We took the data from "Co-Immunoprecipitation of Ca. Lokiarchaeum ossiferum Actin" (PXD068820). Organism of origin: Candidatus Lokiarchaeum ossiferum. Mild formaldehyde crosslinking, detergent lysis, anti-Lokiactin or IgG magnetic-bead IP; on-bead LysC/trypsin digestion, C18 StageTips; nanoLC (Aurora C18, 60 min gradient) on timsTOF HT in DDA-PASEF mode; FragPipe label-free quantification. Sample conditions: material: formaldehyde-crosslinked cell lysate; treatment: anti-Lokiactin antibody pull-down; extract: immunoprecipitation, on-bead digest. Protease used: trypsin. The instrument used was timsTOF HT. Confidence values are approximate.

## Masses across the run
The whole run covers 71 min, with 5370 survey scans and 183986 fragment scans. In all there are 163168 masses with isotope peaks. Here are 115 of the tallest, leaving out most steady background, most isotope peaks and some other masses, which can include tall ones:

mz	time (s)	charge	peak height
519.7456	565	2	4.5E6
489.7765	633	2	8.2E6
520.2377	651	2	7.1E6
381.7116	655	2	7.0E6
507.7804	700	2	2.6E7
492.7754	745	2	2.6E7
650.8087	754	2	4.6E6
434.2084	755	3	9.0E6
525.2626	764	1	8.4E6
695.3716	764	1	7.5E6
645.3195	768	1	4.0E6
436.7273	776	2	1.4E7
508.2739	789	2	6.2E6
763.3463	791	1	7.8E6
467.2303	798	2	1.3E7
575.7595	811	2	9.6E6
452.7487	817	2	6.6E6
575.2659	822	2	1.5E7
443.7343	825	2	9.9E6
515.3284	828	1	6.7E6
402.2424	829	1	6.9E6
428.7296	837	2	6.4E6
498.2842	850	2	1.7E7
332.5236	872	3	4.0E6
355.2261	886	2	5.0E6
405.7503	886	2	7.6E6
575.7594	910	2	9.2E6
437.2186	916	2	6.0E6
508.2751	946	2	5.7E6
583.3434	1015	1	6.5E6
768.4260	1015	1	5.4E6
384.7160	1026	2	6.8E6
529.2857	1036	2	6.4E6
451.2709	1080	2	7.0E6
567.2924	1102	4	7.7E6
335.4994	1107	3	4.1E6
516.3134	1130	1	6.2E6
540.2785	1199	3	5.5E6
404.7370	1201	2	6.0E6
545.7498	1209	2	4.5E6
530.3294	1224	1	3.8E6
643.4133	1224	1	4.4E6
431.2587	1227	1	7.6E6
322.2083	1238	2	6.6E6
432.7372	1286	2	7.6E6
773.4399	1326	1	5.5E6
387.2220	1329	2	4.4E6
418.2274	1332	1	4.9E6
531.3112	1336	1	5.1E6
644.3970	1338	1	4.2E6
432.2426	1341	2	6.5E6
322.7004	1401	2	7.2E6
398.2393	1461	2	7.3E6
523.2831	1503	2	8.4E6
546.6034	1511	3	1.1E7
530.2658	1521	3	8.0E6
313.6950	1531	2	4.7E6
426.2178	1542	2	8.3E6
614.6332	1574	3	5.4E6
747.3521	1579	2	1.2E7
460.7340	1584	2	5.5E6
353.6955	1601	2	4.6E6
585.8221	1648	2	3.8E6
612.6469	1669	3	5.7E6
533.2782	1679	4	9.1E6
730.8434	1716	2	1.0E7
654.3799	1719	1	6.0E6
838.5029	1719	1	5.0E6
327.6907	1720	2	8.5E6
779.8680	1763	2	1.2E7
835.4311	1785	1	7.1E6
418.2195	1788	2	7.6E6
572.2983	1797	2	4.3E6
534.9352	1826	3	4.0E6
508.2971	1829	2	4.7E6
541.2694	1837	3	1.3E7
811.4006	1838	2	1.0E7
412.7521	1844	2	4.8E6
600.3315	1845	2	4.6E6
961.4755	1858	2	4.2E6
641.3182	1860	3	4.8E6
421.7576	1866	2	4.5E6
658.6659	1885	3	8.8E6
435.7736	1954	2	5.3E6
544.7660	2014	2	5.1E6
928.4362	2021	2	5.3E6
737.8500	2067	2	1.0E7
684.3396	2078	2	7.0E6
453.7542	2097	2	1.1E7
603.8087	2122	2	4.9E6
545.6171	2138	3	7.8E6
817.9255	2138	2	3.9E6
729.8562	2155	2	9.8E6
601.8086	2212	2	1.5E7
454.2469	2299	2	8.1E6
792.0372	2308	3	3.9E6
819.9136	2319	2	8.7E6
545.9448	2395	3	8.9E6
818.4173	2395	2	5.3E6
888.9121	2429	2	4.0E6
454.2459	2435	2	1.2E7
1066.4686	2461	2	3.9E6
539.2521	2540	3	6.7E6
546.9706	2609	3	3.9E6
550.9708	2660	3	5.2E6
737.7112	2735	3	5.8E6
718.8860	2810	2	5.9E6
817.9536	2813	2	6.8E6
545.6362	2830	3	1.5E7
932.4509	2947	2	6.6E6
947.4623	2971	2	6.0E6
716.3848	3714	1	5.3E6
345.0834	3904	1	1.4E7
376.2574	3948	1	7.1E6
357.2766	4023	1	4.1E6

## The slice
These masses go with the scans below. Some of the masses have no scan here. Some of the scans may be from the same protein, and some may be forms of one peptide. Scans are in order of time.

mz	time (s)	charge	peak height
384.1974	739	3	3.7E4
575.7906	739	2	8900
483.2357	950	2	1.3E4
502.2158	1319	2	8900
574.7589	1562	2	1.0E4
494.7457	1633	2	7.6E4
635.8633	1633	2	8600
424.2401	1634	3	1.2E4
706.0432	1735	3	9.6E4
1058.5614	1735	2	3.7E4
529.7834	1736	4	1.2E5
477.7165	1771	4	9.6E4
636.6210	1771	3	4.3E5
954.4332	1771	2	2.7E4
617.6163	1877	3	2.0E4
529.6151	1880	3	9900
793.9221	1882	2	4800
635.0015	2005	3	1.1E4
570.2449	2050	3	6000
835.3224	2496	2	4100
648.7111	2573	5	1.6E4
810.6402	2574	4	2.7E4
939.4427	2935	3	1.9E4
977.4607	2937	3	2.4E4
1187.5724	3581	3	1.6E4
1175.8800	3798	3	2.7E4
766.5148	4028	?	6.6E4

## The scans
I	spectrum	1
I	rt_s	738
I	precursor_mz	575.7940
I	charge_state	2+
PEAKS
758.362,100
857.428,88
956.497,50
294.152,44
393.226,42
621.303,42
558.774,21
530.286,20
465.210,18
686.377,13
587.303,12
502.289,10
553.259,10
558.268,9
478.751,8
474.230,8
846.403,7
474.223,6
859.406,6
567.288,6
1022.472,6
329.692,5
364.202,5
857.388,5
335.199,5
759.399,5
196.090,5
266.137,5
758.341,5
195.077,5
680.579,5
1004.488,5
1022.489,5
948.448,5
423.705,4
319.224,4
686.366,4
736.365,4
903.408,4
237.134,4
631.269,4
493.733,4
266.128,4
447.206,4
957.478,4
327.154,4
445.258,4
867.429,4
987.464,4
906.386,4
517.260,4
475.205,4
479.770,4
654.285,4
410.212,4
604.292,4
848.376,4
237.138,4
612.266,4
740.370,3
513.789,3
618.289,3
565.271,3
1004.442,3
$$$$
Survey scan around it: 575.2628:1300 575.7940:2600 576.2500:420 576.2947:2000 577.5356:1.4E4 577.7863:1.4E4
ID: GHVVHGVC(+57.02)TGK
Confidence: 99%
Other possibilities: none in contention
Annotation: 237.134 HV internal | 294.152 b3+ | 393.226 b4+ | 423.705 b8++ | 447.206 y4-H2O+ | 465.210 y4+ | 474.230 b9++ | 478.751 y9++ | 493.733 b10-H2O++ | 502.289 a5+ | 530.286 b5+ | 567.288 precursor-NH3++ | 587.303 b6+ | 621.303 y6+ | 686.377 b7+ | 758.362 y7+ | 846.403 b8+ | 857.428 y8+ | 956.497 y9+ | 1004.488 b10+

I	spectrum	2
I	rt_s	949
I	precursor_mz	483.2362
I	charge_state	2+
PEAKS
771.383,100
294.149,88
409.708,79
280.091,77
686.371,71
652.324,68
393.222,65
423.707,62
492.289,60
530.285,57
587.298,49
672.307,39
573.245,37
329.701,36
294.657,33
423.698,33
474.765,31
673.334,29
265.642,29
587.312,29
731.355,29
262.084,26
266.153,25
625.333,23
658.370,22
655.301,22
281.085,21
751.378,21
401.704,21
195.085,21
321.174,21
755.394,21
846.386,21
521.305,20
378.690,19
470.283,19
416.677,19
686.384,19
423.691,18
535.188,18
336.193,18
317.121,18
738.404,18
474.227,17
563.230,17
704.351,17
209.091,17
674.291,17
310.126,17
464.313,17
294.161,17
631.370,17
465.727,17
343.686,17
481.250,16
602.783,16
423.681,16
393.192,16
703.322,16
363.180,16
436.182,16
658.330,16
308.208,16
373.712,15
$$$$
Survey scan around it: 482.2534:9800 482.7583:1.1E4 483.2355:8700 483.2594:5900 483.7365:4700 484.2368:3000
Against scan 1, this peptide measures about 185.12 Da lighter. Recurring here: that scan's b3+, b4+, b5+, b6+, b7+ and b8++. Moved by the same mass: scan 1's y4+ to 280.091 (y2+ here), y6+ to 436.182 (y4+ here), y7+ to 573.245 (y5+ here), y8+ to 672.307 (y6+ here), y9+ to 771.383 (y7+ here).
ID: GHVVHGVC(+57.02)T
Confidence: 99%
Other possibilities: none in contention
Annotation: 195.085 b2+ | 262.084 y2-H2O+ | 265.642 b5++ | 280.091 y2+ | 294.161 b3+ | 343.686 b7++ | 393.222 b4+ | 423.707 b8++ | 436.182 y4+ | 474.227 precursor-H2O++ | 530.285 b5+ | 573.245 y5+ | 587.312 b6+ | 672.307 y6+ | 686.371 b7+ | 771.383 y7+

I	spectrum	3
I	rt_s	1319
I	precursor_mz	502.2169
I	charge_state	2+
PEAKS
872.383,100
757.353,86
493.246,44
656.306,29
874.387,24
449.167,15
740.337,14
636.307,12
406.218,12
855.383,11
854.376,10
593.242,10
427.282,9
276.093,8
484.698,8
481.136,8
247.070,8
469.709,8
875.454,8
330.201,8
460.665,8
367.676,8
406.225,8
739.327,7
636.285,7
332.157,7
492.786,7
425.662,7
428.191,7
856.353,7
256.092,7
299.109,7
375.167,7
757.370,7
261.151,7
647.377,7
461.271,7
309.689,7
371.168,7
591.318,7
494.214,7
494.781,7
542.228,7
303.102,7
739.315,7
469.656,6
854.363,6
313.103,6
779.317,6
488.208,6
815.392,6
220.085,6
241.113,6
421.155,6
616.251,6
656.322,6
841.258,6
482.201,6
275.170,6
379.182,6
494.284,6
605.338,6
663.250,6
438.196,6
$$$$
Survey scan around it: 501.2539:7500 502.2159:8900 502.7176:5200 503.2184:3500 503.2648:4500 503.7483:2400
ID: MDTYSMQK
Confidence: 99%
Other possibilities: none in contention
Annotation: 247.070 b2+ | 275.170 y2+ | 379.182 y6++ | 406.218 y3+ | 493.246 y4+ | 656.306 y5+ | 740.337 y6-NH3+ | 757.353 y6+ | 854.376 y7-H2O+ | 855.383 y7-H2O+ iso1 | 872.383 y7+

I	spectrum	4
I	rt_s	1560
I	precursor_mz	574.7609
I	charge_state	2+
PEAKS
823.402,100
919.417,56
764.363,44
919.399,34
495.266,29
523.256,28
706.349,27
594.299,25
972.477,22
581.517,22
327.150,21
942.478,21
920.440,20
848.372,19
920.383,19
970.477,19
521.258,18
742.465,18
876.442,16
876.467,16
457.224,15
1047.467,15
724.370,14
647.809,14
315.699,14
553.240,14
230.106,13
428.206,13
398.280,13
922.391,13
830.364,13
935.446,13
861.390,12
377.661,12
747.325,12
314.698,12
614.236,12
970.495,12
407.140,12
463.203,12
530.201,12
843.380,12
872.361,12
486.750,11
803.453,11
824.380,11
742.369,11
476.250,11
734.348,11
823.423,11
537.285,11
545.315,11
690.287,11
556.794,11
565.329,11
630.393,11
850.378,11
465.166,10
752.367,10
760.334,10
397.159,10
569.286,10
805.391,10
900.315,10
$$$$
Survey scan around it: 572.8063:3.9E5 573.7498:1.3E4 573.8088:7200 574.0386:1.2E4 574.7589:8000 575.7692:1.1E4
ID: TQATGHGVAFC(+57.02)
Confidence: 99%
Other possibilities: none in contention
Annotation: 327.150 b7++ | 397.159 y3+ | 553.240 y5+ | 724.370 a8+ | 734.348 b8-H2O+ | 747.325 y7+ | 752.367 b8+ | 805.391 b9-H2O+ | 823.402 b9+ | 830.364 y8-H2O+ | 848.372 y8+ | 919.417 y9+ | 942.478 a10+ | 970.477 b10+ | 1047.467 y10+

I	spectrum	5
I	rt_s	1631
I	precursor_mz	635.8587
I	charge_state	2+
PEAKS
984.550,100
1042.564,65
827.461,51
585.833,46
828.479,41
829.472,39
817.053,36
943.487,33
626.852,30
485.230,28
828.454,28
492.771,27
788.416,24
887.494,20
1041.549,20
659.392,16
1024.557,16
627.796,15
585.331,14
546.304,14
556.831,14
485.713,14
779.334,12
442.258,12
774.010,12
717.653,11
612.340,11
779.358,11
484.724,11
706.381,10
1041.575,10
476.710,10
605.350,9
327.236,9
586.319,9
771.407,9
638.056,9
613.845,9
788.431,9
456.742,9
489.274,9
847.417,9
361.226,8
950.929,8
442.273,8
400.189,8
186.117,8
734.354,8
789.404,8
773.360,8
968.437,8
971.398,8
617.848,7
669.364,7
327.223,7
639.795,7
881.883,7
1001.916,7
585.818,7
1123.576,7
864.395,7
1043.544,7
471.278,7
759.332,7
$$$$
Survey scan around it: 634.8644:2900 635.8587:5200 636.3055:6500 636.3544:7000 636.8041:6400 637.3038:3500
ID: TGKPVEIGGSLGR
Confidence: 99%
Other possibilities: none in contention
Annotation: 489.274 y5+ | 492.771 y10++ | 546.304 y6+ | 556.831 y11++ | 585.331 y12++ | 612.340 b6+ | 626.852 precursor-H2O++ | 659.392 y7+ | 771.407 y8-NH3+ | 788.431 y8+ | 887.494 y9+ | 984.550 y10+

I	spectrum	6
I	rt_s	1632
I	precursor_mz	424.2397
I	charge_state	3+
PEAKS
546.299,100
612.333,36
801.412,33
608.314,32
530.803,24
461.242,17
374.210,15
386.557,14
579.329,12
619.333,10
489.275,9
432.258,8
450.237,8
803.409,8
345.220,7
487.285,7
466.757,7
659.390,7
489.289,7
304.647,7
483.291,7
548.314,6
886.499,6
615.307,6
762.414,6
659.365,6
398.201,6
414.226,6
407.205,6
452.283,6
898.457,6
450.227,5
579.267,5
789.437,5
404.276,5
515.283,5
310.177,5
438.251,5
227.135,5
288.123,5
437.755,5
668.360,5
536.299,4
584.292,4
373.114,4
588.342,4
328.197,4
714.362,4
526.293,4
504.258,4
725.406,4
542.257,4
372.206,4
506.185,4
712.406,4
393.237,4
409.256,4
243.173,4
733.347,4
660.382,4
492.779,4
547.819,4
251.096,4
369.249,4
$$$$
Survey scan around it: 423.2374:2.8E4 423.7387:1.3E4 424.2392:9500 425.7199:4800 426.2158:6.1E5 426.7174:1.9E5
The same neutral mass as scan 5, in a different charge state and at about the same time. The peaks in common include that scan's b6+, y5+, y6+, y7+ and y10++.
ID: TGKPVEIGGSLGR
Confidence: 99%
Other possibilities: none in contention
Annotation: 328.197 y3-NH3+ | 345.220 y3+ | 432.258 y4+ | 483.291 b5+ | 489.275 y5+ | 492.779 y10++ | 546.299 y6+ | 547.819 y11-H2O++ | 548.314 y11-NH3++ | 612.333 b6+ | 659.390 y7+ | 725.406 b7+

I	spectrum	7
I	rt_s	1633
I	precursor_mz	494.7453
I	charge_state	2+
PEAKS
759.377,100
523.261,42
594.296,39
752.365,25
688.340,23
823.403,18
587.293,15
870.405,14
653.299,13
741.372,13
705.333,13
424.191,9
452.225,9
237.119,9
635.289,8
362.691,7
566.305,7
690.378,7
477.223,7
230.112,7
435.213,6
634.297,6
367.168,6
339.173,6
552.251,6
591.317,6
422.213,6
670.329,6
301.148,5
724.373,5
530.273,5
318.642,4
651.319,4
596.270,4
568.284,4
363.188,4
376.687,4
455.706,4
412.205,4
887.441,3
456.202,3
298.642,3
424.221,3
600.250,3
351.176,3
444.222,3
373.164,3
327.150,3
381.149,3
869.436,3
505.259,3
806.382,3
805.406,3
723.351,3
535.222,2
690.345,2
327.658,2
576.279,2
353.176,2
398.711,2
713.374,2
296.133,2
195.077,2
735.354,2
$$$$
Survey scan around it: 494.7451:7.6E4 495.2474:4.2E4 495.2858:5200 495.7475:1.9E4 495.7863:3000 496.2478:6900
Relative to scan 4, the neutral mass is about 160.03 Da lighter. Shared peaks include that scan's b7++, b8+ and b9+. Moved by the same mass: scan 4's y7+ to 587.293 (y6+ here), y8+ to 688.340 (y7+ here), y9+ to 759.377 (y8+ here), y10+ to 887.441 (y9+ here).
ID: TQATGHGVAF
Confidence: 99%
Other possibilities: none in contention
Annotation: 230.112 b2+ | 237.119 y2+ | 296.133 TGH internal | 298.642 b6++ | 301.148 b3+ | 318.642 b7-NH3++ | 327.150 b7++ | 351.176 GHGV internal | 376.687 b8++ | 412.205 b9++ | 435.213 y9-H2O++ | 444.222 y9++ | 530.273 y5+ | 568.284 a6+ | 587.293 y6+ | 596.270 b6+ | 635.289 b7-H2O+ | 653.299 b7+ | 670.329 y7-H2O+ | 688.340 y7+ | 724.373 a8+ | 741.372 y8-H2O+ | 752.365 b8+ | 759.377 y8+ | 805.406 b9-H2O+ | 806.382 b9-NH3+ | 823.403 b9+ | 869.436 y9-H2O+ | 870.405 y9-NH3+ | 887.441 y9+

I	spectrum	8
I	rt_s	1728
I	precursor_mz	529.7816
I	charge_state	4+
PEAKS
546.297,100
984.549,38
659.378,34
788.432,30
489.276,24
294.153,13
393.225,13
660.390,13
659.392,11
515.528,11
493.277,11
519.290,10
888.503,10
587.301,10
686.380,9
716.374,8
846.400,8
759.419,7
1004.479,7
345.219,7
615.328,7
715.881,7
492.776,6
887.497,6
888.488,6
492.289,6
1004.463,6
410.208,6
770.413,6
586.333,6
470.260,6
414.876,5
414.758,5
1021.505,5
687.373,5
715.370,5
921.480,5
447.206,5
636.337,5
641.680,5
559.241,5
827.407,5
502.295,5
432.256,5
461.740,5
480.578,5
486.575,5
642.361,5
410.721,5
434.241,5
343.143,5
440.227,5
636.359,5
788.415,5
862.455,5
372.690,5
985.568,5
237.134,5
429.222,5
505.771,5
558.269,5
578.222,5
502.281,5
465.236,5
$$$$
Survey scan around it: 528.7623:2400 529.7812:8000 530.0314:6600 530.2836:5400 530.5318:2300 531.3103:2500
Relative to scan 5, this peptide measures about 845.39 Da heavier. The peaks in common include scan 5's y5+, y6+, y7+, y8+, y9+, y10+ and y10++.
ID: GHVVHGVC(+57.02)TGKPVEIGGSLGR
Confidence: 99%
Other possibilities: none in contention
Annotation: 237.134 HV internal | 294.153 b3+ | 345.219 y3+ | 393.225 b4+ | 432.256 y4+ | 486.575 b14+++ | 489.276 y5+ | 492.776 y10++ | 515.528 y20++++ | 546.297 y6+ | 558.269 b11-NH3++ | 587.301 b6+ | 642.361 y7-NH3+ | 659.378 y7+ | 686.380 b7+ | 715.881 y14++ | 770.413 y8-H2O+ | 788.432 y8+ | 846.400 b8+ | 862.455 y17++ | 887.497 y9+ | 984.549 y10+ | 1004.479 b10+

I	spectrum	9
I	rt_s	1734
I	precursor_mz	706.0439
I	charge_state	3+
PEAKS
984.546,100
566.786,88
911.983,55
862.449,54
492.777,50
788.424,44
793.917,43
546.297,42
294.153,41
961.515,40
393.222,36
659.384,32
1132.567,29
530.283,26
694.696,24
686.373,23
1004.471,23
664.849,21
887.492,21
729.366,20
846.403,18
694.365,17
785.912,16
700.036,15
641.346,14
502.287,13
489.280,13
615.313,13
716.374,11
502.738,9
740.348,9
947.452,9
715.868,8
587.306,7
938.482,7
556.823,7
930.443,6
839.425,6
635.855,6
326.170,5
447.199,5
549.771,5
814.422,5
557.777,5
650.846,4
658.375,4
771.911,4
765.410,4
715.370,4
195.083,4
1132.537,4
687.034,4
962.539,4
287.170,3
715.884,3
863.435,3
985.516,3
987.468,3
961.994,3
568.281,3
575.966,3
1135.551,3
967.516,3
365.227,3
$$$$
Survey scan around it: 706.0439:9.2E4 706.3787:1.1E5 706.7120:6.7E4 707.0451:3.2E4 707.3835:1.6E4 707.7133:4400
Same neutral mass as scan 8, in a different charge state and at about the same time. Recurring here: scan 8's y6+, y7+, y8+, y9+, y10+, y10++, y14++ and y17++.
ID: GHVVHGVC(+57.02)TGKPVEIGGSLGR
Confidence: 99%
Other possibilities: none in contention
Annotation: 287.170 TGK internal | 294.153 b3+ | 326.170 PVE internal | 365.227 a4+ | 393.222 b4+ | 447.199 C(+57.02)TGK internal | 489.280 y5+ | 492.777 y10++ | 502.287 a5+ | 502.738 b10++ | 530.283 b5+ | 546.297 y6+ | 556.823 y11++ | 557.777 b11-H2O++ | 566.786 b11++ | 587.306 b6+ | 615.313 b12++ | 635.855 y13++ | 641.346 y19+++ | 658.375 a7+ | 659.384 y7+ | 664.849 b13++ | 686.373 b7+ | 687.034 y20+++ | 700.036 precursor-H2O+++ | 715.868 y14++ | 716.374 y14++ iso1 | 729.366 b14++ | 765.410 y15++ | 785.912 b15++ | 788.424 y8+ | 793.917 y16++ | 814.422 b16++ | 846.403 b8+ | 862.449 y17++ | 887.492 y9+ | 911.983 y18++ | 947.452 b9+ | 961.515 y19++ | 967.516 y10-NH3+ | 984.546 y10+ | 1004.471 b10+ | 1132.567 b11+

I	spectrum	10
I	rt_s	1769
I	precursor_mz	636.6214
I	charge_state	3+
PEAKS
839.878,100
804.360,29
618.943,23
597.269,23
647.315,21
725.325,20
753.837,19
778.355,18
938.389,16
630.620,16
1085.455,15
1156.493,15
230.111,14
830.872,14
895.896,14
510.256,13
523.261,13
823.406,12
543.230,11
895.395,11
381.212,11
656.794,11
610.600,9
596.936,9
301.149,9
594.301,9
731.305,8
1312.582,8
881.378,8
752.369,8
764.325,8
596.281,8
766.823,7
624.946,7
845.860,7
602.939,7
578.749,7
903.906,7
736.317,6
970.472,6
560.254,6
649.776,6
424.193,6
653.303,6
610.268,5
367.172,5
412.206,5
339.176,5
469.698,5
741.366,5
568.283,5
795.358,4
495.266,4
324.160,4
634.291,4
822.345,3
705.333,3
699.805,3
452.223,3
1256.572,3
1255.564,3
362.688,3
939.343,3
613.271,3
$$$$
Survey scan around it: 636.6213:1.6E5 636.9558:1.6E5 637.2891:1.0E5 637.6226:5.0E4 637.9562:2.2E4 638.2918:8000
Against scan 4, this peptide measures about 759.34 Da heavier. Shared peaks include that scan's b8+, b9+ and b10+. Moved by the same mass: that scan's y3+ to 1156.493 (y9+ here), y5+ to 1312.582 (y11+ here).
ID: TQATGHGVAFC(+57.02)MHEYAK
Confidence: 99%
Other possibilities: none in contention
Annotation: 230.111 b2+ | 301.149 b3+ | 324.160 y5++ | 367.172 ATGH internal | 381.212 y3+ | 412.206 b9++ | 469.698 y7++ | 510.256 y4+ | 543.230 y8++ | 560.254 y15+++ | 568.283 a6+ | 578.749 y9++ | 596.281 b6+ | 602.939 y16+++ | 630.620 precursor-H2O+++ | 647.315 y5+ | 653.303 b7+ | 656.794 y11++ | 699.805 b13++ | 725.325 y12++ | 752.369 b8+ | 753.837 y13++ | 764.325 b14++ | 778.355 y6+ | 795.358 y14-H2O++ | 804.360 y14++ | 823.406 b9+ | 830.872 y15-H2O++ | 839.878 y15++ | 845.860 b15++ | 881.378 b16++ | 895.395 y16-NH3++ | 895.896 y16-NH3++ iso1 | 903.906 y16++ | 938.389 y7+ | 970.472 b10+ | 1085.455 y8+ | 1156.493 y9+ | 1255.564 y10+ | 1256.572 y10+ iso1 | 1312.582 y11+

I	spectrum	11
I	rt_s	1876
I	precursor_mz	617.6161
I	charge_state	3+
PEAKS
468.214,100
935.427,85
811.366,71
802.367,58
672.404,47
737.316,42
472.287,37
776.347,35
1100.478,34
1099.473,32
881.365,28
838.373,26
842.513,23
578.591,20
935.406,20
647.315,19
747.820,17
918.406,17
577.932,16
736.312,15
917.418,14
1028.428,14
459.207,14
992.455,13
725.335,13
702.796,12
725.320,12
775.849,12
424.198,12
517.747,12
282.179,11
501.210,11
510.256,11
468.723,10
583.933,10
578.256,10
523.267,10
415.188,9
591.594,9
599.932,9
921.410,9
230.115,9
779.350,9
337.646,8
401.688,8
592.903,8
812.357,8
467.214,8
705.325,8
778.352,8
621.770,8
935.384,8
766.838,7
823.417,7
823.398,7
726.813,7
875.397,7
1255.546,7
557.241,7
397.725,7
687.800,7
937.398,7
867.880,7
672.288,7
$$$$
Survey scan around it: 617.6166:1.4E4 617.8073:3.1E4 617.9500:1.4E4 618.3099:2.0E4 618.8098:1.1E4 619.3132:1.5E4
Against scan 10, the neutral mass is about 57.02 Da lighter. The peaks in common include that scan's b2+, b9+, y4+, y5+ and y6+. Moved by the same mass, divided by the ion's charge: that scan's y7+ to 881.365, y8+ to 1028.428, y9+ to 1099.473, y11+ to 1255.546, y13++ to 725.320.
ID: TQATGHGVAFCMHEYAK
Confidence: 99%
Other possibilities: none in contention
Annotation: 230.115 b2+ | 501.210 HEYA internal | 510.256 y4+ | 583.933 y16+++ | 647.315 y5+ | 687.800 y12-H2O++ | 725.320 y13++ | 726.813 b14-H2O++ | 766.838 y14-H2O++ | 775.849 y14++ | 778.352 y6+ | 802.367 y15-H2O++ | 811.366 y15++ | 823.398 b9+ | 875.397 y16++ | 881.365 y7+ | 1028.428 y8+ | 1099.473 y9+ | 1100.478 y9+ iso1 | 1255.546 y11+

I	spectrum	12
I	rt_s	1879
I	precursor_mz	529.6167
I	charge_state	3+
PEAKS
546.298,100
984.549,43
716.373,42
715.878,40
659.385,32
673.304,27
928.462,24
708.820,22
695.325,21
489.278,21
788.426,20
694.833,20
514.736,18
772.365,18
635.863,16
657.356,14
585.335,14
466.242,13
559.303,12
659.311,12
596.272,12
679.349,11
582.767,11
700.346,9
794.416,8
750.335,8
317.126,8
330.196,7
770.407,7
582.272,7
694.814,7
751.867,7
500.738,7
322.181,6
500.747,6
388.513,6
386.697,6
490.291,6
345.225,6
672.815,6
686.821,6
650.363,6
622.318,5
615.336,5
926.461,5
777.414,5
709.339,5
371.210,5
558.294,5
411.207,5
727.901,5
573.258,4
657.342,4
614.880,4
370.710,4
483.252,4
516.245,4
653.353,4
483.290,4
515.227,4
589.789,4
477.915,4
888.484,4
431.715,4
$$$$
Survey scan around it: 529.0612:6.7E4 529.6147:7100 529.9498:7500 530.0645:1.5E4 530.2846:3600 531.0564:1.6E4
Compared with scan 5, this peptide measures about 316.13 Da heavier. Shared peaks include scan 5's y5+, y6+, y7+, y8+, y10+ and y12++. Moved by the same mass: that scan's b6+ to 928.462 (b9+ here).
ID: GVC(+57.02)TGKPVEIGGSLGR
Confidence: 99%
Other possibilities: none in contention
Annotation: 317.126 b3+ | 330.196 y7++ | 345.225 y3+ | 489.278 y5+ | 546.298 y6+ | 585.335 y12++ | 635.863 y13++ | 659.385 y7+ | 700.346 b7+ | 715.878 y14++ | 716.373 y14++ iso1 | 788.426 y8+ | 928.462 b9+ | 984.549 y10+

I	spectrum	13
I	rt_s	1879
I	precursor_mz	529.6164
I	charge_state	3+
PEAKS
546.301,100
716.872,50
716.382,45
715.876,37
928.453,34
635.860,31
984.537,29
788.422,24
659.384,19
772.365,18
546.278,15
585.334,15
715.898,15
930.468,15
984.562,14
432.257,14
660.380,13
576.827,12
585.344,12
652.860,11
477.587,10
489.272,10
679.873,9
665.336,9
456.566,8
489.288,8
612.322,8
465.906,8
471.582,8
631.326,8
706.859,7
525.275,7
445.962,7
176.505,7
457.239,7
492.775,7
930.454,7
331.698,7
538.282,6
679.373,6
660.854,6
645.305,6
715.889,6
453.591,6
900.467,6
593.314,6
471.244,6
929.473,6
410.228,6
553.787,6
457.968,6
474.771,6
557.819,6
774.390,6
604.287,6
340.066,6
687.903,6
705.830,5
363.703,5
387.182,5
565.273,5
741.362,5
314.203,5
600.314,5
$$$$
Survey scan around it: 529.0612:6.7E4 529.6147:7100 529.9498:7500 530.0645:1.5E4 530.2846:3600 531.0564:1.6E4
Same precursor as scan 12 and at about the same time. Shared peaks include that scan's y5+, y6+, y7+, y8+, y10+, y12++, y13++ and y14++.
ID: GVC(+57.02)TGKPVEIGGSLGR
Confidence: 99%
Other possibilities: none in contention
Annotation: 432.257 y4+ | 477.587 y14+++ | 489.272 y5+ | 492.775 y10++ | 546.301 y6+ | 576.827 y12-NH3++ | 585.334 y12++ | 635.860 y13++ | 659.384 y7+ | 706.859 b15++ | 715.876 y14++ | 716.382 y14++ iso1 | 788.422 y8+ | 928.453 b9+ | 984.537 y10+

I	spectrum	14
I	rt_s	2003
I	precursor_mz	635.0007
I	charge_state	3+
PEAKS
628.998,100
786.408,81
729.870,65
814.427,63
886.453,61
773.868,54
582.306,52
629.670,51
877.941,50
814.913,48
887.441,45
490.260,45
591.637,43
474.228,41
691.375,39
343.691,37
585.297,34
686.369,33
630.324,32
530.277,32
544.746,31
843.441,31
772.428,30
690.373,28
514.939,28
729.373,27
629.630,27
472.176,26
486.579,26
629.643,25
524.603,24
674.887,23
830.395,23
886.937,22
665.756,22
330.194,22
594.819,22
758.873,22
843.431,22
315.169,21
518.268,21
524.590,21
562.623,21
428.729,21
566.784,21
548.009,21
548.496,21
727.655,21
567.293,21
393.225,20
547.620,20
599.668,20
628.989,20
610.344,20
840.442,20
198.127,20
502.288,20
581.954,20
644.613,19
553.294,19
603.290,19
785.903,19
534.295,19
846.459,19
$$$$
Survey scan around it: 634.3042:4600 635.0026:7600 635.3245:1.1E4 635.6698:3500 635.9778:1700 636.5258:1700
Compared with scan 9, the neutral mass is about 213.13 Da lighter. The peaks in common include that scan's b4+, b5+, b7+, b11++, b14++, b15++ and b16++.
ID: GHVVHGVC(+57.02)TGKPVEIGGSL
Confidence: 99%
Other possibilities: none in contention
Annotation: 315.169 y4-H2O+ | 343.691 b7++ | 393.225 b4+ | 474.228 b9++ | 502.288 a5+ | 530.277 b5+ | 553.294 PVEIGG internal | 566.784 b11++ | 628.998 precursor-H2O+++ | 686.369 b7+ | 729.373 b14++ | 785.903 b15++ | 814.427 b16++ | 846.459 y17-NH3++ | 877.941 b18-NH3++ | 886.453 b18++

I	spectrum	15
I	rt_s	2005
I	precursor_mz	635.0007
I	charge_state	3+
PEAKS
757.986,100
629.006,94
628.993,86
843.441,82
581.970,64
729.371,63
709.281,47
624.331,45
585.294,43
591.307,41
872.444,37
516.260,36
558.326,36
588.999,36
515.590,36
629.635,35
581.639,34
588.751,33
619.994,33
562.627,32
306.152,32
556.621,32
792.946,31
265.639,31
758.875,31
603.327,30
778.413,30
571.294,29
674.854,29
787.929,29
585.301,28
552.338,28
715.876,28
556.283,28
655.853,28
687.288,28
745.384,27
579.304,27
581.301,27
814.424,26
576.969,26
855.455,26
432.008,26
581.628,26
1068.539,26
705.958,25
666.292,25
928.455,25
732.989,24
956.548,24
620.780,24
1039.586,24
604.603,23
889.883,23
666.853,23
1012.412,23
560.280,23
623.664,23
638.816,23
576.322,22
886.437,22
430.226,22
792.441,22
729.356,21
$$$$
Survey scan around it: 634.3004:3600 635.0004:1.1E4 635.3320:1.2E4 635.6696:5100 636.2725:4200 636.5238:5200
The same precursor as scan 14 and at about the same time. The peaks in common include that scan's b14++, b16++ and b18++.
ID: GHVVHGVC(+57.02)TGKPVEIGGSL
Confidence: 60%
Other possibilities: none in contention
Annotation: 628.993 precursor-H2O+++ | 655.853 b13-H2O++ | 729.371 b14++ | 814.424 b16++ | 886.437 b18++ | 956.548 y10+ | 1039.586 y11-H2O+

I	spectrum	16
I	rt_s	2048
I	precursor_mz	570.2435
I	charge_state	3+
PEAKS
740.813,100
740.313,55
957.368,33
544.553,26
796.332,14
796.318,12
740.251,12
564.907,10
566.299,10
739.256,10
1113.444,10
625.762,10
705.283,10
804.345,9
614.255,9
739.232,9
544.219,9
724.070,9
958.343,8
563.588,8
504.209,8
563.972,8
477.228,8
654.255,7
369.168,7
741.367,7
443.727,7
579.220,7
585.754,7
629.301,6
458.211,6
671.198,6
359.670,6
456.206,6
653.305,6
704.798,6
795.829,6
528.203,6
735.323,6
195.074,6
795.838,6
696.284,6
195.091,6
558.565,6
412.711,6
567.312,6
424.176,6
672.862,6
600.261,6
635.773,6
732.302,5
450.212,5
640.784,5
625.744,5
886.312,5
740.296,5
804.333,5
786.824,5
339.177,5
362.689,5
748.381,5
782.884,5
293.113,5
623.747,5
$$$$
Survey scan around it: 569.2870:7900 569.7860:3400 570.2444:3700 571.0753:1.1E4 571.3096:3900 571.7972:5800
Compared with scan 11, the neutral mass is about 142.12 Da lighter. Shifted by that mass, divided by the ion's charge: scan 11's y7+ to 739.256 (y5+ here), y8+ to 886.312 (y6+ here), y9+ to 957.368 (y7+ here), y11+ to 1113.444 (y9+ here), y14++ to 704.798 (y12++ here).
ID: TQATGHGVAFC(+57.02)MHEY
Confidence: 99%
Other possibilities: none in contention
Annotation: 293.113 y2-H2O+ | 477.228 b10-NH3++ | 579.220 y4+ | 625.762 y10++ | 653.305 b7+ | 704.798 y12++ | 739.256 y5+ | 740.313 y13++ | 795.829 y14-NH3++ | 804.345 y14++ | 886.312 y6+ | 957.368 y7+ | 1113.444 y9+

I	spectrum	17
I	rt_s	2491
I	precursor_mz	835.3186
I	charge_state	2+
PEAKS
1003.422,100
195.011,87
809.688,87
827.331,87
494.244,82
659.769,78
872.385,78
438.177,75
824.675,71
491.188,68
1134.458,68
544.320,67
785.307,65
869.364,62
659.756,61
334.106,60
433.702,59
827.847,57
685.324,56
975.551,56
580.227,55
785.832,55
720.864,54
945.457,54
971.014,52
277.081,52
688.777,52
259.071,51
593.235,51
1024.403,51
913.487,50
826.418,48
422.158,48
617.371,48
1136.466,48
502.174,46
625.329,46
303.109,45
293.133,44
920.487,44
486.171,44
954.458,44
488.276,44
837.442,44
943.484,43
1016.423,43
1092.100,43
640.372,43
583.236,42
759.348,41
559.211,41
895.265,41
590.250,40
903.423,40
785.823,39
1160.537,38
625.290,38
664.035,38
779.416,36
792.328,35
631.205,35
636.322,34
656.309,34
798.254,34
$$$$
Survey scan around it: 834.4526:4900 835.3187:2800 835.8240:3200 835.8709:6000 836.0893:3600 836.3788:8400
ID: EM(+15.99)GWM(+15.99)MDTYSMQK
Confidence: 50%
Other possibilities: EM(+15.99)GW(+15.99)MMDTYSMQK (35%)
Annotation (first sequence): 259.071 b2-H2O+ | 277.081 b2+ | 334.106 b3+ | 502.174 b4-H2O+ | 656.309 y5+ | 659.769 y10-H2O++ | 688.777 y11-NH3++ | 798.254 b6+ | 872.385 y7+ | 895.265 b7-H2O+ | 1003.422 y8+

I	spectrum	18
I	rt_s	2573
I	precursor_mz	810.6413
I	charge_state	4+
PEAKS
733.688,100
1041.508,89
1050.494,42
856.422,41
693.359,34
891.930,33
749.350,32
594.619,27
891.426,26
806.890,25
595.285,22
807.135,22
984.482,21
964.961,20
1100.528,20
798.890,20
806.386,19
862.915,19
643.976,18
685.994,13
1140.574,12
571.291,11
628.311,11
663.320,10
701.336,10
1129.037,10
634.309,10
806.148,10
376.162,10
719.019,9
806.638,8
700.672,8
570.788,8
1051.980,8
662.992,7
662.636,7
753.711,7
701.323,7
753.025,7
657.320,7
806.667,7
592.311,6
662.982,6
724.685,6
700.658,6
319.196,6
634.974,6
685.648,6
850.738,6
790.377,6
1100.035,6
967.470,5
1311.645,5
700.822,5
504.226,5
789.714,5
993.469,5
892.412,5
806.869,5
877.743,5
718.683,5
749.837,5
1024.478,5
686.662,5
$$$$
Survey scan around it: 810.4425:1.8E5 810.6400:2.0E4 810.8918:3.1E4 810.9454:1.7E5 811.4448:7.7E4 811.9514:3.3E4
ID: RHNM(+15.99)KPEEC(+57.02)TVVVQGFGNVGQYTC(+57.02)LTAK
Confidence: 90%
Other possibilities: none in contention
Annotation: 319.196 y3+ | 376.162 GFGN internal | 570.788 y10++ | 571.291 y10++ iso1 | 592.311 y5+ | 594.619 b15+++ | 693.359 y6+ | 700.658 b18+++ | 733.688 b19+++ | 749.350 b12++ | 790.377 b13-NH3++ | 798.890 b13++ | 806.148 precursor-H2O++++ | 806.386 precursor-NH3++++ | 806.638 precursor-NH3++++ iso1 | 806.890 precursor-NH3++++ iso2 | 807.135 precursor-NH3++++ iso3 | 856.422 y7+ | 862.915 b14++ | 891.426 b15++ | 891.930 b15++ iso1 | 892.412 b7-NH3+ | 964.961 b16++ | 967.470 y8-NH3+ | 984.482 y8+ | 993.469 b17++ | 1024.478 y9-NH3+ | 1041.508 y9+ | 1050.494 b18++ | 1100.035 b19++ | 1140.574 y10+ | 1311.645 y12+

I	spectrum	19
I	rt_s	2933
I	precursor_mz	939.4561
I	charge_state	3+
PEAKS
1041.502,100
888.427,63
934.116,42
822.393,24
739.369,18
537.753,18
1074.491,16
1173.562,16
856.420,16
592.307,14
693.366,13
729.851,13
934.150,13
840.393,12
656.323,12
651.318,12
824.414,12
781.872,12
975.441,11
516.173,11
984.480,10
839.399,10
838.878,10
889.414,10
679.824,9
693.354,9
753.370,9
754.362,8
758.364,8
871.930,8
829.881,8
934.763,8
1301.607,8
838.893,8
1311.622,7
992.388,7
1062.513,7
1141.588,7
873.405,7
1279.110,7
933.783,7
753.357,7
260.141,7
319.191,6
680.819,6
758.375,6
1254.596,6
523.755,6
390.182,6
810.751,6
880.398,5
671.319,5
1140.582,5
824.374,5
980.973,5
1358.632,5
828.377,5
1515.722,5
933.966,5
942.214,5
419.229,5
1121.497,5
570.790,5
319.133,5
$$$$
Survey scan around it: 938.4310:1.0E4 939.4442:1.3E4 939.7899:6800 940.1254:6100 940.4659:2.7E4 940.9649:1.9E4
Relative to scan 18, this peptide measures about 423.19 Da lighter. Shared peaks include scan 18's y5+, y6+, y7+, y8+, y9+, y10+, y10++ and y12+. Shifted by that mass, divided by the ion's charge: that scan's b12++ to 537.753 (b9++ here), b14++ to 651.318 (b11++ here), b15++ to 679.824 (b12++ here), b16++ to 753.357 (b13++ here), b17++ to 781.872 (b14++ here).
ID: MKPEEC(+57.02)TVVVQGFGNVGQYTC(+57.02)LTAK
Confidence: 99%
Other possibilities: none in contention
Annotation: 260.141 b2+ | 319.191 y3+ | 516.173 PEEC(+57.02) internal | 537.753 b9++ | 570.790 y10++ | 592.307 y5+ | 651.318 b11++ | 656.323 y12++ | 671.319 b12-NH3++ | 679.824 b12++ | 693.366 y6+ | 729.851 y13++ | 753.357 b13++ | 758.364 y14++ | 781.872 b14++ | 822.393 y15++ | 829.881 b15-H2O++ | 838.893 b15++ | 839.399 y7-NH3+ | 856.420 y7+ | 871.930 y16++ | 888.427 b16++ | 933.783 precursor-NH3+++ | 975.441 b8+ | 980.973 b18++ | 984.480 y8+ | 1041.502 y9+ | 1062.513 b19++ | 1074.491 b9+ | 1140.582 y10+ | 1141.588 y10+ iso1 | 1173.562 b10+ | 1254.596 y11+ | 1279.110 y23++ | 1301.607 b11+ | 1311.622 y12+ | 1358.632 b12+ | 1515.722 y14+

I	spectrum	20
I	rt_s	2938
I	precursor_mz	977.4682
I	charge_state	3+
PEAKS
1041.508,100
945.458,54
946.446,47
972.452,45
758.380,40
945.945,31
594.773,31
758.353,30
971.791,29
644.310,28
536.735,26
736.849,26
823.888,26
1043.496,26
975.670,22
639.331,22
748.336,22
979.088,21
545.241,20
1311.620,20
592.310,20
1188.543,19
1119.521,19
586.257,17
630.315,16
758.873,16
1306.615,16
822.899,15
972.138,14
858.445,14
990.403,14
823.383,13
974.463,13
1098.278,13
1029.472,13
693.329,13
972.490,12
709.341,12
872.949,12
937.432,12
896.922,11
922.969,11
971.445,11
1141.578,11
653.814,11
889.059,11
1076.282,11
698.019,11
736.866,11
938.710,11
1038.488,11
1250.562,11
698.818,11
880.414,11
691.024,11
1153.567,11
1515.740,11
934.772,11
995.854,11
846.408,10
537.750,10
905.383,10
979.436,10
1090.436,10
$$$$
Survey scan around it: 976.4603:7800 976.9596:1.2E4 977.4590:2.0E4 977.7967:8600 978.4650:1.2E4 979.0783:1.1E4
Compared with scan 19, this peptide measures about 114.04 Da heavier. Shared peaks include that scan's y5+, y9+, y12+, y14+ and y14++. Moved by the same mass, divided by the ion's charge: that scan's b9+ to 1188.543 (b10+ here), b9++ to 594.773 (b10++ here), b12++ to 736.849 (b13++ here), b16++ to 945.458 (b17++ here), b19++ to 1119.521 (b20++ here).
ID: NMKPEEC(+57.02)TVVVQGFGNVGQYTC(+57.02)LTAK
Confidence: 90%
Other possibilities: none in contention
Annotation: 536.735 b9-NH3++ | 545.241 b9++ | 586.257 b10-NH3++ | 592.310 y5+ | 594.773 b10++ | 644.310 b11++ | 736.849 b13++ | 758.380 y14++ | 945.458 b17++ | 971.791 precursor-NH3+++ | 990.403 b8+ | 1029.472 b19-NH3++ | 1041.508 y9+ | 1119.521 b20++ | 1188.543 b10+ | 1306.615 b23++ | 1311.620 y12+ | 1515.740 y14+

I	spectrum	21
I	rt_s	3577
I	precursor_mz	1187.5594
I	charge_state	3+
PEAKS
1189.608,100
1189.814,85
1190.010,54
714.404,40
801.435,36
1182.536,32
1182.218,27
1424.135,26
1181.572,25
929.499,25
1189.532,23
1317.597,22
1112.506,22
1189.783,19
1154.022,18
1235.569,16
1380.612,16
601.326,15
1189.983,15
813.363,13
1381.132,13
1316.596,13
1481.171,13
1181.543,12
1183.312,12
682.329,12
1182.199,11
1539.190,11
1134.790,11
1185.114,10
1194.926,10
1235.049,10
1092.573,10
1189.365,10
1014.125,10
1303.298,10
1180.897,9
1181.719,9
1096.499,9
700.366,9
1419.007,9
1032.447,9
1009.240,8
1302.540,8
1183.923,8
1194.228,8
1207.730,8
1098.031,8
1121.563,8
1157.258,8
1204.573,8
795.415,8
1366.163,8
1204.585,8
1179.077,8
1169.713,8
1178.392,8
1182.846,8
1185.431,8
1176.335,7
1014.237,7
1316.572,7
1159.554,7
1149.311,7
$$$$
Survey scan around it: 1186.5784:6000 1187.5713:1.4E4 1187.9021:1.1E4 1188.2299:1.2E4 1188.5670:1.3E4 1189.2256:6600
ID: IIATSDISGAYYNPEGLDIDEM(+15.99)FAYISDPAHR
Confidence: 90%
Other possibilities: none in contention
Annotation: 601.326 b6+ | 682.329 y6+ | 714.404 b7+ | 795.415 y7+ | 801.435 b8+ | 929.499 b10+ | 1092.573 b11+ | 1096.499 y19++ | 1159.554 y10-NH3+ | 1181.543 precursor-H2O+++ | 1235.049 y21++ | 1316.596 y22++ | 1380.612 y24++ | 1424.135 y25++

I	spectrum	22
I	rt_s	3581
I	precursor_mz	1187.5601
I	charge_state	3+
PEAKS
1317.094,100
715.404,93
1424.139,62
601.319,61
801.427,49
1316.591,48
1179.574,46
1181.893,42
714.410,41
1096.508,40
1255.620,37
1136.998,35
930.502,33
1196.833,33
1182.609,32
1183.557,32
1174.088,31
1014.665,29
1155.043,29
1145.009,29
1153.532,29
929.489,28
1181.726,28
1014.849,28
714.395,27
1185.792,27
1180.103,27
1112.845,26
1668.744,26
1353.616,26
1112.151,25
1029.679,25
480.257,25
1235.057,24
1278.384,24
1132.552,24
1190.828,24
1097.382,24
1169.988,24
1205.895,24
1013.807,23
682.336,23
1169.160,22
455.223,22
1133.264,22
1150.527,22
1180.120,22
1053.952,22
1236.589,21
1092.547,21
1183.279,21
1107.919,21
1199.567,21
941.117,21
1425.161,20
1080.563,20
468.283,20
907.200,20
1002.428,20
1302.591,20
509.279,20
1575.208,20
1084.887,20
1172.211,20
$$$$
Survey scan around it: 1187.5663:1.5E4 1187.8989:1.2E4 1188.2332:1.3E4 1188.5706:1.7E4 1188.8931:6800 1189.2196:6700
The same precursor as scan 21 and at about the same time. The peaks in common include that scan's b7+, b8+, b10+, y6+, y19++, y21++, y22++ and y25++.
ID: IIATSDISGAYYNPEGLDIDEM(+15.99)FAYISDPAHR
Confidence: 90%
Other possibilities: none in contention
Annotation: 468.283 b5-H2O+ | 601.319 b6+ | 682.336 y6+ | 714.410 b7+ | 801.427 b8+ | 929.489 b10+ | 1092.547 b11+ | 1096.508 y19++ | 1145.009 y20-NH3++ | 1153.532 y20++ | 1181.893 precursor-NH3+++ | 1235.057 y21++ | 1255.620 b12+ | 1316.591 y22++ | 1317.094 y22++ iso1 | 1424.139 y25++

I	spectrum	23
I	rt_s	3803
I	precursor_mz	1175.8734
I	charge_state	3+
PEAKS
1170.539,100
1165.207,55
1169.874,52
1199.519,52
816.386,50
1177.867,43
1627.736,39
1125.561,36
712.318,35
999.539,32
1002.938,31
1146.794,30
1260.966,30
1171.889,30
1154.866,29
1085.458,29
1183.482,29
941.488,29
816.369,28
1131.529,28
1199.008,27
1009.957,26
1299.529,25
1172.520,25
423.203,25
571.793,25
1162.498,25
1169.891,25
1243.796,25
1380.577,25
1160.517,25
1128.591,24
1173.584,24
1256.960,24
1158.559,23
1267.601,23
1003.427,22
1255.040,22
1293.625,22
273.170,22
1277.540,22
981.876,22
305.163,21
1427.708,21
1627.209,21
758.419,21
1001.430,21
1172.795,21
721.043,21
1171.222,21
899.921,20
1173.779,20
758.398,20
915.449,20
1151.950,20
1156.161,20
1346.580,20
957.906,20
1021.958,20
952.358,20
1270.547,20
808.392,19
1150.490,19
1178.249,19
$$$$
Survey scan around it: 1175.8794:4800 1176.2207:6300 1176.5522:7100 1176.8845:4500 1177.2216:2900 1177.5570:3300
ID: none found

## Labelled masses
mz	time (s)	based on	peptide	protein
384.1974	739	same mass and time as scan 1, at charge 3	GHVVHGVC(+57.02)TGK	Glutamate dehydrogenase (A0ABY6HZ48)
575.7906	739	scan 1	GHVVHGVC(+57.02)TGK	Glutamate dehydrogenase (A0ABY6HZ48)
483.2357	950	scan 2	GHVVHGVC(+57.02)T	Glutamate dehydrogenase (A0ABY6HZ48)
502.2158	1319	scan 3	MDTYSMQK	Glutamate dehydrogenase (A0ABY6HZ48)
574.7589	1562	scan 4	TQATGHGVAFC(+57.02)	Glutamate dehydrogenase (A0ABY6HZ48)
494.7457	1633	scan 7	TQATGHGVAF	Glutamate dehydrogenase (A0ABY6HZ48)
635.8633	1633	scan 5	TGKPVEIGGSLGR	Glutamate dehydrogenase (A0ABY6HZ48)
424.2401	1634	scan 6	TGKPVEIGGSLGR	Glutamate dehydrogenase (A0ABY6HZ48)
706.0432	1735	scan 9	GHVVHGVC(+57.02)TGKPVEIGGSLGR	Glutamate dehydrogenase (A0ABY6HZ48)
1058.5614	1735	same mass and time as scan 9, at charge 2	GHVVHGVC(+57.02)TGKPVEIGGSLGR	Glutamate dehydrogenase (A0ABY6HZ48)
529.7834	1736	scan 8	GHVVHGVC(+57.02)TGKPVEIGGSLGR	Glutamate dehydrogenase (A0ABY6HZ48)
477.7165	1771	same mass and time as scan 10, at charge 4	TQATGHGVAFC(+57.02)MHEYAK	Glutamate dehydrogenase (A0ABY6HZ48)
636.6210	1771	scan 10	TQATGHGVAFC(+57.02)MHEYAK	Glutamate dehydrogenase (A0ABY6HZ48)
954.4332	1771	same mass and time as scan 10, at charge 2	TQATGHGVAFC(+57.02)MHEYAK	Glutamate dehydrogenase (A0ABY6HZ48)
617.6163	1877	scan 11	TQATGHGVAFCMHEYAK	Glutamate dehydrogenase (A0ABY6HZ48)
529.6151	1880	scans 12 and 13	GVC(+57.02)TGKPVEIGGSLGR	Glutamate dehydrogenase (A0ABY6HZ48)
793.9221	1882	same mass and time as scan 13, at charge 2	GVC(+57.02)TGKPVEIGGSLGR	Glutamate dehydrogenase (A0ABY6HZ48)
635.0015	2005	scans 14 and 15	GHVVHGVC(+57.02)TGKPVEIGGSL	Glutamate dehydrogenase (A0ABY6HZ48)
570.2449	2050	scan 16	TQATGHGVAFC(+57.02)MHEY	Glutamate dehydrogenase (A0ABY6HZ48)
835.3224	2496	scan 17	EM(+15.99)GWM(+15.99)MDTYSMQK (site uncertain)	Glutamate dehydrogenase (A0ABY6HZ48)
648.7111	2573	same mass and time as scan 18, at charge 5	RHNM(+15.99)KPEEC(+57.02)TVVVQGFGNVGQYTC(+57.02)LTAK	Glutamate dehydrogenase (A0ABY6HZ48)
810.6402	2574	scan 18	RHNM(+15.99)KPEEC(+57.02)TVVVQGFGNVGQYTC(+57.02)LTAK	Glutamate dehydrogenase (A0ABY6HZ48)
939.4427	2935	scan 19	MKPEEC(+57.02)TVVVQGFGNVGQYTC(+57.02)LTAK	Glutamate dehydrogenase (A0ABY6HZ48)
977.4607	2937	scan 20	NMKPEEC(+57.02)TVVVQGFGNVGQYTC(+57.02)LTAK	Glutamate dehydrogenase (A0ABY6HZ48)
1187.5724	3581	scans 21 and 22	IIATSDISGAYYNPEGLDIDEM(+15.99)FAYISDPAHR	Glutamate dehydrogenase (A0ABY6HZ48)
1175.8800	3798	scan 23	unassigned	-
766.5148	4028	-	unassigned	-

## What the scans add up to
- Scans 1, 2, 3, 4, 5, 6, 7, 8, 9, 10, 11, 12, 13, 14, 16, 17, 18, 19, 20, 21 and 22: 16 peptides of Glutamate dehydrogenase (NEF87_004432, A0ABY6HZ48). These scans cover residues 153-231 and 237-268 of its 418 residues. Scan 15 may belong here too.